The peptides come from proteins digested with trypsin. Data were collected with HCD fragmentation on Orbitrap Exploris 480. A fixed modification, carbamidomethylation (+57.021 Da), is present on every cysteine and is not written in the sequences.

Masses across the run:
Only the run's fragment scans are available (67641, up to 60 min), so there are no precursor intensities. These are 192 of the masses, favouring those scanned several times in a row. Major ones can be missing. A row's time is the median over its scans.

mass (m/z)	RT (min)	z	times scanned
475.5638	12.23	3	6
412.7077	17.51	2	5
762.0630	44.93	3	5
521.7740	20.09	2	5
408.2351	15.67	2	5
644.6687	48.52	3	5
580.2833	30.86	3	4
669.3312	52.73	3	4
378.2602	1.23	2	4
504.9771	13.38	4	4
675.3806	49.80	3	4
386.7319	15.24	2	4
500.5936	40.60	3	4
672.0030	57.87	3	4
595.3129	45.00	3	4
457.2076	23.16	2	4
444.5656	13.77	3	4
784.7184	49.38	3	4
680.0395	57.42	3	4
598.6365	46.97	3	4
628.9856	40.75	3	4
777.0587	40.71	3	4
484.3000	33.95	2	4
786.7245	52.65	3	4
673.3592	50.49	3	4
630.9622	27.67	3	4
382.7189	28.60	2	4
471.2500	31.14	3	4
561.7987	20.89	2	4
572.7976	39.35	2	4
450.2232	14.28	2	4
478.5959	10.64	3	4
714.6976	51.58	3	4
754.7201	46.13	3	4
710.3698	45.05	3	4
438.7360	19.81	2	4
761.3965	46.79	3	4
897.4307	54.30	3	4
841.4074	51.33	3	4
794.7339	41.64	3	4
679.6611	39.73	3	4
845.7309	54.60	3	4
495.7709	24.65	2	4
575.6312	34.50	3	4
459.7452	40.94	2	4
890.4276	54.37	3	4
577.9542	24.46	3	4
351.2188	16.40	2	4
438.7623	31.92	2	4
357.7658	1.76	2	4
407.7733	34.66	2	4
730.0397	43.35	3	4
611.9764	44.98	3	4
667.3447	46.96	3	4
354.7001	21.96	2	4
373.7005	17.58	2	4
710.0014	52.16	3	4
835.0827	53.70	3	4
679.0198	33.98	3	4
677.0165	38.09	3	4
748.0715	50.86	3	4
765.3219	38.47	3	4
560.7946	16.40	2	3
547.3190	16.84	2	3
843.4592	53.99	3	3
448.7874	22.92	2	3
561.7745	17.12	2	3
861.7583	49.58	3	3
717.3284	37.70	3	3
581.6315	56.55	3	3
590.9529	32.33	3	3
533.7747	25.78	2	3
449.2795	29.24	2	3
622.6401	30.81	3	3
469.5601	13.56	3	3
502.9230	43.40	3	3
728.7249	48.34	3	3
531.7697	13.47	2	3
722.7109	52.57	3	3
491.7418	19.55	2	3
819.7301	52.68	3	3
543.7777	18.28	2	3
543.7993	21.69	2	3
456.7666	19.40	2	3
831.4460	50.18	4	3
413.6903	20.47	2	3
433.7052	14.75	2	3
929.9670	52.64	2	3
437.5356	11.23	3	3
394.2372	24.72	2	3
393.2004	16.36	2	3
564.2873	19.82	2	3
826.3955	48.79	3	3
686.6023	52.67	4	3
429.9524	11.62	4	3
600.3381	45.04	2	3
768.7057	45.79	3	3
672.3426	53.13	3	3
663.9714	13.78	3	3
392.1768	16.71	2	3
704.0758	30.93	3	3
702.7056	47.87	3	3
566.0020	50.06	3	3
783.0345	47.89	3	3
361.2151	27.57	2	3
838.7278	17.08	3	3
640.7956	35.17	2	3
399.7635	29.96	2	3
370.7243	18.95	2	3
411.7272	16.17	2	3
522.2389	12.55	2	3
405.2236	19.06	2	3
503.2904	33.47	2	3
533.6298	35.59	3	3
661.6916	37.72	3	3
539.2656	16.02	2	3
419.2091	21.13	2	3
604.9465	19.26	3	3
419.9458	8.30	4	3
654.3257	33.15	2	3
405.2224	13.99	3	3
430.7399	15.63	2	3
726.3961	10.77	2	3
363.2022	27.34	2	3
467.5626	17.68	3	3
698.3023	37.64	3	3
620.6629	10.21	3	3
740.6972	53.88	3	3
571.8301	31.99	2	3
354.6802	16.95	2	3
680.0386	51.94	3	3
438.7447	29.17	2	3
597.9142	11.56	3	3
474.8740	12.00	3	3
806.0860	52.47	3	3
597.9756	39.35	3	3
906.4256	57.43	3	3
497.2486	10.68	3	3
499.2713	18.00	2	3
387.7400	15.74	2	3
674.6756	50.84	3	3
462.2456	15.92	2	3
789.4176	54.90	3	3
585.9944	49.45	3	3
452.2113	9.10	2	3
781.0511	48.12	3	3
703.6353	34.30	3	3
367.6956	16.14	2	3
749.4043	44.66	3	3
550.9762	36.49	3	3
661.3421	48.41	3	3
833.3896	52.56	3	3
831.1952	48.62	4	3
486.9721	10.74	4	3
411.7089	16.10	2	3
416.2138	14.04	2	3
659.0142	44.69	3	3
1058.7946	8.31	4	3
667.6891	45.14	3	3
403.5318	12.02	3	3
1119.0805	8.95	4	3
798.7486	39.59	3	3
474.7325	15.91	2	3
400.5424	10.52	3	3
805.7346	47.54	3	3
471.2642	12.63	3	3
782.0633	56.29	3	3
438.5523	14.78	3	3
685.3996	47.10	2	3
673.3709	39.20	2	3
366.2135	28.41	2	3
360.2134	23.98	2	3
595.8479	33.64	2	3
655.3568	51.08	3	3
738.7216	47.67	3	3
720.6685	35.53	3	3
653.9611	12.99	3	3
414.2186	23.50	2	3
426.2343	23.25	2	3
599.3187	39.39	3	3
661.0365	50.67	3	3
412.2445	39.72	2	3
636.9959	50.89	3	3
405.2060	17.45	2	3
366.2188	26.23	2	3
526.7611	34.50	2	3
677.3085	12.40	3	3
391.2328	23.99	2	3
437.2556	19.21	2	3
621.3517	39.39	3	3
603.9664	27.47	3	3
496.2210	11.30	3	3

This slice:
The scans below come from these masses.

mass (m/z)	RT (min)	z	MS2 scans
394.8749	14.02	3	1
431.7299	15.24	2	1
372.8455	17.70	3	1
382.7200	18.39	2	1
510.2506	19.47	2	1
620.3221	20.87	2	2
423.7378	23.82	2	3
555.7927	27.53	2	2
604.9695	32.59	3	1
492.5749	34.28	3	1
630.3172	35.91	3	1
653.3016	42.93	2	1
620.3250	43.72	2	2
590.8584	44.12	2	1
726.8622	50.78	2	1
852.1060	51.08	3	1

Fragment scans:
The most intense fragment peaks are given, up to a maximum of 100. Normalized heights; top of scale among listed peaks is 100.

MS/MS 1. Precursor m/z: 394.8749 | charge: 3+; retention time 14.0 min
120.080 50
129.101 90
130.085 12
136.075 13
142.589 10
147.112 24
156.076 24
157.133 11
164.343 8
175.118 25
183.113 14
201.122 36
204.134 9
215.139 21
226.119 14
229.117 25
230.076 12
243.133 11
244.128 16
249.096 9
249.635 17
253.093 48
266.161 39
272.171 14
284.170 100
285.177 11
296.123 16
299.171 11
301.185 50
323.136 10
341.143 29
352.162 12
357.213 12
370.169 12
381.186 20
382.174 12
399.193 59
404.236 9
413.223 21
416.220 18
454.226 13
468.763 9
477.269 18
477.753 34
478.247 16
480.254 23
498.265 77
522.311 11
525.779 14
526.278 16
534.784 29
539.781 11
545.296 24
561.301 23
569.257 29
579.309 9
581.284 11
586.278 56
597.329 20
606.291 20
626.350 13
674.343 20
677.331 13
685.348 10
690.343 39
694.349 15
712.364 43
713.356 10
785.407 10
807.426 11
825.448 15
Suggested sequence: NDKLDVVDHK (confidence 99%)
Peak annotations: 129.10: y1-H2O, 130.09: y1-NH3, 142.59: y2^2, 147.11: y1, 201.12: internal LD-CO, 229.12: internal LD, 230.08: b2, 244.13: internal DK, 249.64: y4^2, 253.09: internal DH, 266.16: y2-H2O, 284.17: y2, 299.17: y5^2, 341.14: b3-NH3, 352.16: internal VDH, 357.21: internal DKL, 381.19: y3-H2O, 382.17: y3-NH3, 399.19: y3, 413.22: y7^2, 454.23: b4-NH3, 468.76: y8-NH3^2, 477.27: y8^2, 480.25: y4-H2O, 498.27: y4, 525.78: y9-H2O^2, 526.28: y9-NH3^2, 534.78: y9^2, 569.26: b5-NH3, 586.28: b5, 597.33: y5, 685.35: b6, 694.35: y6-H2O, 712.36: y6, 807.43: y7-H2O, 825.45: y7

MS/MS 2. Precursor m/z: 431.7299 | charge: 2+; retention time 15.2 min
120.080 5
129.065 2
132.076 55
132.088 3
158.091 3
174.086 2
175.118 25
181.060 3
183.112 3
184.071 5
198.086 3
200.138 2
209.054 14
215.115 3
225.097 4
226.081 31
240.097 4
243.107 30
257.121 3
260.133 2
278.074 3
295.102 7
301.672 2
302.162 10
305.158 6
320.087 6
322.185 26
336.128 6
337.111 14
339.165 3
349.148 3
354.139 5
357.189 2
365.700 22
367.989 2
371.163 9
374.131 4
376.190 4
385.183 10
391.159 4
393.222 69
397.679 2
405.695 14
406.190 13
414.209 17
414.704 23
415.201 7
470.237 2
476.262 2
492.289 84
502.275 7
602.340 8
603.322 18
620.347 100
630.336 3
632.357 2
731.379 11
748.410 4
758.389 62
Suggested sequence: NQQVAFR (confidence 99%)
Peak annotations: 120.08: imm(F), 158.09: y1-NH3, 175.12: y1, 215.12: a2, 225.10: b2-H2O, 226.08: b2-NH3, 243.11: b2, 257.12: internal QQ, 302.16: y5-NH3^2, 305.16: y2-NH3, 322.19: y2, 354.14: b3-NH3, 371.16: b3, 393.22: y3, 470.24: b4, 492.29: y4, 603.32: y5-NH3, 620.35: y5, 731.38: y6-NH3, 748.41: y6

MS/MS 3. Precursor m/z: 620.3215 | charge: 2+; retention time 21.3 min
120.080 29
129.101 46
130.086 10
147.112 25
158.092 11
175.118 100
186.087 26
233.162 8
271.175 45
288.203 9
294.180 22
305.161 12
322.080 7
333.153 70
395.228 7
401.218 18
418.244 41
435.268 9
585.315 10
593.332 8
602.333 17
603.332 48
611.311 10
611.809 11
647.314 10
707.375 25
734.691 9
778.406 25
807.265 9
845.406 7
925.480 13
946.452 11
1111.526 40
Suggested sequence: KGEFAGGPTTFK (confidence 99%)
Peak annotations: 120.08: imm(F), 129.10: y1-H2O, 130.09: y1-NH3, 147.11: y1, 186.09: internal AGG, 294.18: y2, 333.15: internal FAGG, 395.23: y3, 593.33: y5, 611.31: parent-H2O^2, 611.81: parent-NH3^2, 647.31: b7, 707.38: y7, 778.41: y8, 845.41: b9, 925.48: y9, 946.45: b10, 1111.53: y11

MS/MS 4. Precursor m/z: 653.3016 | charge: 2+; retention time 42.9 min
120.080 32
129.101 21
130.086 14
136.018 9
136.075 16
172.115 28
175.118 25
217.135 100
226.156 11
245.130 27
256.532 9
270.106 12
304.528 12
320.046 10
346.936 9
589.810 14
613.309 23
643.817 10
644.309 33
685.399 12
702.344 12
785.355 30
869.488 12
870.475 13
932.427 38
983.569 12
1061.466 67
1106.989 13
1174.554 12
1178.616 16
Suggested sequence: MIEFGDFYQR (confidence 99%)
Peak annotations: 120.08: imm(F), 136.08: imm(Y), 175.12: y1, 217.14: a2, 245.13: b2, 613.31: y4, 785.36: y6, 932.43: y7, 1061.47: y8, 1174.55: y9

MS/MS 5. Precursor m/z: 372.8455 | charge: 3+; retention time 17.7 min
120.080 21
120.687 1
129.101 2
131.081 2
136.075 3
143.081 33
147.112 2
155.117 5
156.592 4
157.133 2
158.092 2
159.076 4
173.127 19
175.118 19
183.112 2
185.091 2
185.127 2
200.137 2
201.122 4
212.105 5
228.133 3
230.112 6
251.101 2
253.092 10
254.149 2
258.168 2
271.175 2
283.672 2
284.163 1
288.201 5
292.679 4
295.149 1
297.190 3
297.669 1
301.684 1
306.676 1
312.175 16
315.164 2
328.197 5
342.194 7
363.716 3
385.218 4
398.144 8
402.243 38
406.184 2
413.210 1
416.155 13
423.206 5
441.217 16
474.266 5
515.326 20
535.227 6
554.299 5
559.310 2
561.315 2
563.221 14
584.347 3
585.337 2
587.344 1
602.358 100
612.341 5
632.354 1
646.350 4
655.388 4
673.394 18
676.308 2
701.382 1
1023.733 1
Suggested sequence: HDYFIEHR (confidence 99%)
Peak annotations: 120.08: imm(F), 136.08: imm(Y), 156.59: y2^2, 158.09: y1-NH3, 175.12: y1, 212.11: y3-H2O^2, 253.09: b2, 295.15: y2-NH3, 312.18: y2, 398.14: b3-H2O, 416.16: b3, 423.21: y3-H2O, 441.22: y3, 535.23: a4, 554.30: y4, 563.22: b4, 676.31: b5

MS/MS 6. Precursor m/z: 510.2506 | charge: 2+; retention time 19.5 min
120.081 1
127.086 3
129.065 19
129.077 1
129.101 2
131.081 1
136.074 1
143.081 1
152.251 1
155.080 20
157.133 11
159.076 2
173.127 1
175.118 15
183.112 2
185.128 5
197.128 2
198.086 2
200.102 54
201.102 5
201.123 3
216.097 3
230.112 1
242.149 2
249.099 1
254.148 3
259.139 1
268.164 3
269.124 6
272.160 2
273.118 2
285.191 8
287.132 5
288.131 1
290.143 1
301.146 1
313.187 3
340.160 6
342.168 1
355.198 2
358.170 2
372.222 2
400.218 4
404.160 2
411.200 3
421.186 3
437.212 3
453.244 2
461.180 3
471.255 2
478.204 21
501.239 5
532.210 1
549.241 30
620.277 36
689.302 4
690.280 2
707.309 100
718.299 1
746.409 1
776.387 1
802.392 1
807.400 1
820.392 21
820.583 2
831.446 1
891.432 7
Suggested sequence: GAALSAAGMDR (confidence 99%)
Peak annotations: 129.07: b2, 131.08: internal SA-CO, 143.08: internal AA, 157.13: internal AL-CO, 159.08: internal SA, 173.13: internal LS-CO, 175.12: y1, 183.11: internal LS-H2O, 185.13: internal AL, 200.10: b3, 201.12: internal LS, 230.11: internal SAA, 254.15: internal ALS-H2O, 272.16: internal ALS, 273.12: y2-NH3, 285.19: a4, 287.13: internal SAAG, 290.14: y2, 313.19: b4, 372.22: a5, 400.22: b5, 404.16: y3-NH3, 421.19: y3, 437.21: y9-H2O^2, 453.24: b6-H2O, 461.18: y4-NH3, 471.26: b6, 478.20: y4, 501.24: parent-H2O^2, 532.21: y5-NH3, 549.24: y5, 620.28: y6, 689.30: y7-H2O, 690.28: y7-NH3, 707.31: y7, 820.39: y8, 891.43: y9

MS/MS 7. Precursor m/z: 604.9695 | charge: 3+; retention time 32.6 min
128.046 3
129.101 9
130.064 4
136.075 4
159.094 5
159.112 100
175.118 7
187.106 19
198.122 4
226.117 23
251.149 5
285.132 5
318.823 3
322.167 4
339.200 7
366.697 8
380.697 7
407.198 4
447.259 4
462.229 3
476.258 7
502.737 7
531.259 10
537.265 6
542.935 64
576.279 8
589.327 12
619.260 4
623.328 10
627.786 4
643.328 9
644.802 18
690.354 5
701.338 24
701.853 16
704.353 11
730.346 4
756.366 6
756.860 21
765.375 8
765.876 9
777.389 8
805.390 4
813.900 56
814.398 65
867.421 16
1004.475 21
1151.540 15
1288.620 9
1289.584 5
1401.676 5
Suggested sequence: SVPQLHFHYDESVVR (confidence 99%)
Peak annotations: 136.08: imm(Y), 159.11: a2, 175.12: y1, 187.11: b2, 198.12: internal PQ-CO, 226.12: internal PQ, 251.15: internal LH, 285.13: internal HF, 339.20: internal PQL, 476.26: internal PQLH, 502.74: y8^2, 542.94: y13^3, 576.28: y9^2, 589.33: y5, 623.33: internal PQLHF, 644.80: y10^2, 701.34: y11^2, 704.35: y6, 756.37: y12-H2O^2, 756.86: y12-NH3^2, 765.38: y12^2, 765.88: y12^2 M+1, 805.39: y13-NH3^2, 813.90: y13^2, 814.40: y13^2 M+1, 867.42: y7, 1004.48: y8, 1151.54: y9, 1401.68: y11

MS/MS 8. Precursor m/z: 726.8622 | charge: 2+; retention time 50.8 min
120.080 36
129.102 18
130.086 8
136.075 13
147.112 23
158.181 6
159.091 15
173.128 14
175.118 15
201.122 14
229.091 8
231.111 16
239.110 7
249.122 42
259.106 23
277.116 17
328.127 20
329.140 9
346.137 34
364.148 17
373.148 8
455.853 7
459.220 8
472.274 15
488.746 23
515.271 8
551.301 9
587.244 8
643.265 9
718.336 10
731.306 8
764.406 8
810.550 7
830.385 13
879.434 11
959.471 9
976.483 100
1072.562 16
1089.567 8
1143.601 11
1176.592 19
Suggested sequence: EFSLPDNFWAVK (confidence 99%)
Peak annotations: 120.08: imm(F), 129.10: y1-H2O, 130.09: y1-NH3, 147.11: y1, 159.09: imm(W), 173.13: internal SL-CO, 201.12: internal SL, 249.12: a2, 259.11: b2-H2O, 277.12: b2, 346.14: b3-H2O, 364.15: b3, 459.22: b4-H2O, 488.75: y8^2, 731.31: internal PDNFWA, 764.41: y6, 879.43: y7, 976.48: y8, 1089.57: y9, 1176.59: y10

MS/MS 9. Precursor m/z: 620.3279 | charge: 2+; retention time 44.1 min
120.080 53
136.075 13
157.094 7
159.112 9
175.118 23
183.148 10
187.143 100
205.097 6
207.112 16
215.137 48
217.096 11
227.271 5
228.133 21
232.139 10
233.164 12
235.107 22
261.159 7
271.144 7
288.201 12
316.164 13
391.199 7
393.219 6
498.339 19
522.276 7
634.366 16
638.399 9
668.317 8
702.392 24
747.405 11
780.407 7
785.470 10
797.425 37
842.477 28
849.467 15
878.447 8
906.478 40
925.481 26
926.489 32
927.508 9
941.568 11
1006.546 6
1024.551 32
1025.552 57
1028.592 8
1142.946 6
Suggested sequence: FSVGFGM[+15.9949]PLLR (confidence 90%)
Peak annotations: 120.08: imm(F), 175.12: y1, 207.11: a2, 217.10: b2-H2O, 235.11: b2, 288.20: y2, 316.16: b3-H2O, 391.20: b4, 498.34: y4, 638.40: y6-CH4SO, 702.39: y6, 849.47: y7, 906.48: y8

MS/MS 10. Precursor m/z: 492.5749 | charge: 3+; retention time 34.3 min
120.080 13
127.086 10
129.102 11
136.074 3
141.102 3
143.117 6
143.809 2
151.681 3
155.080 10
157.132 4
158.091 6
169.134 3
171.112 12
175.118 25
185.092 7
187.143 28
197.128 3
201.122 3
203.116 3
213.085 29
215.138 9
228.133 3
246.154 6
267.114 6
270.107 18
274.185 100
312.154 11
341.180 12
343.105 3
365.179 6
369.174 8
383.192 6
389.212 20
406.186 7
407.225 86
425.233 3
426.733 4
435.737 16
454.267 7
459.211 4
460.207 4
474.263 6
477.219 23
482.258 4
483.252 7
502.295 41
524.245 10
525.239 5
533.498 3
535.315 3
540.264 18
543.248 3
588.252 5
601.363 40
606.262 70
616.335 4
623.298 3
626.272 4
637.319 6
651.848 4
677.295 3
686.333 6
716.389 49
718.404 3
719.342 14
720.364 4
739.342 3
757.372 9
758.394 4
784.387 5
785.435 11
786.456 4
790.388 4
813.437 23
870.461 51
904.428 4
Suggested sequence: TIEDLNAIEACAR (confidence 99%)
Peak annotations: 158.09: y1-NH3, 175.12: y1, 187.14: a2, 197.13: b2-H2O, 215.14: b2, 246.15: y2, 406.19: y3, 459.21: b4, 477.22: y4, 588.25: y5-H2O, 606.26: y5, 686.33: b6, 719.34: y6, 757.37: b7, 790.39: y7, 870.46: b8, 904.43: y8

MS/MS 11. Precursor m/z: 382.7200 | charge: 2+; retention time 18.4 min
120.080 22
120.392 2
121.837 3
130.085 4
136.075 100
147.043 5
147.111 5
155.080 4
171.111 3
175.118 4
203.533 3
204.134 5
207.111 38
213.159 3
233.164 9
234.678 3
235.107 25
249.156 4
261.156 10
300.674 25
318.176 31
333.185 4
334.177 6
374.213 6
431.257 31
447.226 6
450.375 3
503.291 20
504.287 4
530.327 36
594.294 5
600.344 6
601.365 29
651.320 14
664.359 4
Suggested sequence: YAVLGGGK (confidence 99%)
Peak annotations: 130.09: y1-NH3, 136.08: imm(Y), 147.11: y1, 171.11: internal AV, 204.13: y2, 207.11: a2, 213.16: internal VL, 235.11: b2, 261.16: y3, 318.18: y4, 334.18: b3, 431.26: y5, 504.29: b5, 530.33: y6, 601.37: y7

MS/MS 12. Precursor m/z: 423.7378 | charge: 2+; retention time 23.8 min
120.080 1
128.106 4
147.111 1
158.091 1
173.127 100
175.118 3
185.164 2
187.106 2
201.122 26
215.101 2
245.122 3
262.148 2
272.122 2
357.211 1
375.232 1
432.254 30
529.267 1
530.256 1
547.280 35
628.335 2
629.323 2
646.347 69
Suggested sequence: SIVDGLSR (confidence 99%)
Peak annotations: 158.09: y1-NH3, 173.13: a2, 175.12: y1, 187.11: internal VD-CO, 201.12: b2, 215.10: internal VD, 245.12: y2-NH3, 262.15: y2, 272.12: internal VDG, 375.23: y3, 432.25: y4, 529.27: y5-H2O, 530.26: y5-NH3, 547.28: y5, 628.34: y6-H2O, 629.32: y6-NH3, 646.35: y6

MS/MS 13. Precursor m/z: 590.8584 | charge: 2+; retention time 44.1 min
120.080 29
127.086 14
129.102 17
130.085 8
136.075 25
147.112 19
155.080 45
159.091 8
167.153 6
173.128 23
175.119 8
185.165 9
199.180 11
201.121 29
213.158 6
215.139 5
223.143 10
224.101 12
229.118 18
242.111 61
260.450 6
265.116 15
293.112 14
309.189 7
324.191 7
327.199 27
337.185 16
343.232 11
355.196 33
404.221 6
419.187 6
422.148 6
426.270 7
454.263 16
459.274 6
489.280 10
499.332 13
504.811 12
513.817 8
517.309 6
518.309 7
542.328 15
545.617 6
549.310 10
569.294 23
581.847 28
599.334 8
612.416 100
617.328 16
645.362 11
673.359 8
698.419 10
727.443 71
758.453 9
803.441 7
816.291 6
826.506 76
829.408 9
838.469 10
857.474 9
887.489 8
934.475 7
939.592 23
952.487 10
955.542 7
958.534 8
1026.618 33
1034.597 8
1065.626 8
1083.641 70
Suggested sequence: PGSLVDLRPVK (confidence 99%)
Peak annotations: 127.09: a2, 129.10: y1-H2O, 130.09: y1-NH3, 147.11: y1, 155.08: b2, 173.13: internal SL-CO, 185.17: internal LV-CO, 201.12: internal SL, 213.16: internal LV, 224.10: b3-H2O, 229.12: internal DL, 242.11: b3, 327.20: a4, 337.19: b4-H2O, 343.23: y3, 355.20: b4, 426.27: a5, 454.26: b5, 499.33: y4, 504.81: y9-H2O^2, 513.82: y9^2, 542.33: y10^2, 569.29: b6, 581.85: parent-H2O^2, 612.42: y5, 727.44: y6, 826.51: y7, 838.47: b8, 939.59: y8, 1026.62: y9, 1034.60: b10, 1065.63: y10-H2O, 1083.64: y10

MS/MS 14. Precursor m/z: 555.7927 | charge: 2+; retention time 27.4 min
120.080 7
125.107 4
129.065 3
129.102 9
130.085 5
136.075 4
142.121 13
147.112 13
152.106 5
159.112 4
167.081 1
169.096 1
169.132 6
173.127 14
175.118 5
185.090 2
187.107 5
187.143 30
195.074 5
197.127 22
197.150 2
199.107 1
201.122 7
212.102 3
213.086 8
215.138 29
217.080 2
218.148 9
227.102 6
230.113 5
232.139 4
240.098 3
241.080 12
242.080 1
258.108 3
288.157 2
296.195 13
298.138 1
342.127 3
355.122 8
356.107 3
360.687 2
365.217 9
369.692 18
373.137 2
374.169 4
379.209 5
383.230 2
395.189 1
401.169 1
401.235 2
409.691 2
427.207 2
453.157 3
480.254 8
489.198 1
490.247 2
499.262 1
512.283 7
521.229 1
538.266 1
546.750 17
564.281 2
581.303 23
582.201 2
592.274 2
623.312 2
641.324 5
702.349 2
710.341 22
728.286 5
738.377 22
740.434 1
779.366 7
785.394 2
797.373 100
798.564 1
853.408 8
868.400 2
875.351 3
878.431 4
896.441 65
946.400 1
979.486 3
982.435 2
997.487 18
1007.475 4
Suggested sequence: LTVSETTFGR (confidence 99%)
Peak annotations: 120.08: imm(F), 159.11: internal VS-CO, 169.10: internal VS-H2O, 173.13: internal TV-CO, 175.12: y1, 187.11: internal VS, 187.14: a2, 197.13: b2-H2O, 201.12: internal TV, 215.14: b2, 217.08: internal SE, 232.14: y2, 296.20: b3-H2O, 379.21: y3, 383.23: b4-H2O, 401.24: b4, 480.25: y4, 490.25: y9-H2O^2, 581.30: y5, 710.34: y6, 779.37: y7-H2O, 797.37: y7, 878.43: y8-H2O, 896.44: y8, 979.49: y9-H2O, 997.49: y9

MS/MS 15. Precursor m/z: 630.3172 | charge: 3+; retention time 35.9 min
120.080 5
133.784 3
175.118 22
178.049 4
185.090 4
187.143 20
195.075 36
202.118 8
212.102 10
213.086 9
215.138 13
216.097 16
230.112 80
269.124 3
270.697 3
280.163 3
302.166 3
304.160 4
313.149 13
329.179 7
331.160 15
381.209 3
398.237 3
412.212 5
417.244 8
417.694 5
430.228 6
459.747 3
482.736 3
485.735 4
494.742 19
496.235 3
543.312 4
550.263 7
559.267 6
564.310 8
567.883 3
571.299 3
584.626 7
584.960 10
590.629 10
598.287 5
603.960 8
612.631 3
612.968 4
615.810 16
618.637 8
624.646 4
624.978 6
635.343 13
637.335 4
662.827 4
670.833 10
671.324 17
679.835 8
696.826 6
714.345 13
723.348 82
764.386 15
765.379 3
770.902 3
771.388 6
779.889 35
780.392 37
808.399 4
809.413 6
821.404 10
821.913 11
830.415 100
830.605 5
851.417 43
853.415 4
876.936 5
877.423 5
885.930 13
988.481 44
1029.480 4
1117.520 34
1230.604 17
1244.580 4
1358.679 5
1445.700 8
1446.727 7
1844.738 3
Suggested sequence: TQTLSQLEHSEAFIER (confidence 99%)
Peak annotations: 120.08: imm(F), 175.12: y1, 187.14: internal TL-CO, 202.12: a2, 212.10: b2-H2O, 213.09: b2-NH3, 215.14: internal TL, 216.10: internal SQ, 230.11: b2, 304.16: y2, 313.15: b3-H2O, 329.18: internal LSQ, 331.16: b3, 417.24: y3, 417.69: y7-NH3^2, 430.23: internal QTLS, 485.74: y8-H2O^2, 494.74: y8^2, 550.26: y9-H2O^2, 559.27: y9^2, 564.31: y4, 615.81: y10^2, 624.65: parent-NH3^3, 624.98: parent-NH3^3 M+1, 635.34: y5, 670.83: y11-H2O^2, 671.32: y11-NH3^2, 679.84: y11^2, 714.35: y12-H2O^2, 723.35: y12^2, 764.39: y6, 771.39: y13-NH3^2, 779.89: y13^2, 780.39: y13^2 M+1, 821.40: y14-H2O^2, 821.91: y14-NH3^2, 830.42: y14^2, 851.42: y7, 885.93: y15-NH3^2, 988.48: y8, 1117.52: y9, 1230.60: y10, 1358.68: y11, 1445.70: y12

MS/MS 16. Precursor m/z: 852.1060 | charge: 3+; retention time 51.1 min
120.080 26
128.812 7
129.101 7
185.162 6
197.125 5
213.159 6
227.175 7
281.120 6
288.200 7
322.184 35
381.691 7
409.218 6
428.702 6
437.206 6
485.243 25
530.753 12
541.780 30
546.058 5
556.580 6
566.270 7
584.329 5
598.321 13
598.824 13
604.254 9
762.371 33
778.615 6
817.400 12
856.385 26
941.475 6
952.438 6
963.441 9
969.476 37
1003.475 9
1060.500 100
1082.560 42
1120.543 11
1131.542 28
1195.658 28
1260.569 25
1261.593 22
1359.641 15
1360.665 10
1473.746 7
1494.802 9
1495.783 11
Suggested sequence: HTGIGFDQLLIVEAPSNPEVDFR (confidence 99%)
Peak annotations: 120.08: imm(F), 185.16: internal IV-CO, 213.16: internal IV, 227.18: internal LL, 322.18: y2, 381.69: y6^2, 409.22: b4, 428.70: b8^2, 437.21: y3, 485.24: b9^2, 530.75: y9^2, 541.78: b10^2, 566.27: y10^2, 598.32: b11^2, 598.82: b11^2 M+1, 762.37: y6, 856.39: b8, 941.48: a9, 952.44: b9-NH3, 963.44: y8, 969.48: b9, 1060.50: y9, 1082.56: b10, 1131.54: y10, 1195.66: b11, 1260.57: y11, 1359.64: y12, 1494.80: b14

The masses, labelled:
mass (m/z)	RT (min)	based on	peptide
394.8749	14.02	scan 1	NDKLDVVDHK
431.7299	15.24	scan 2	NQQVAFR
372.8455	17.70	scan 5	HDYFIEHR
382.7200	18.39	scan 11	YAVLGGGK
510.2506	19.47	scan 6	GAALSAAGMDR
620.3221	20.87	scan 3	KGEFAGGPTTFK
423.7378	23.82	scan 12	SIVDGLSR
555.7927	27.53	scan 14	LTVSETTFGR
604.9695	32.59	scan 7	SVPQLHFHYDESVVR
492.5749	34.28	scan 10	TIEDLNAIEACAR
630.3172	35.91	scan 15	TQTLSQLEHSEAFIER
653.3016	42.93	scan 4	MIEFGDFYQR
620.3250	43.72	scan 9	FSVGFGM[+15.9949]PLLR
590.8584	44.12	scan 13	PGSLVDLRPVK
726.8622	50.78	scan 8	EFSLPDNFWAVK
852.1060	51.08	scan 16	HTGIGFDQLLIVEAPSNPEVDFR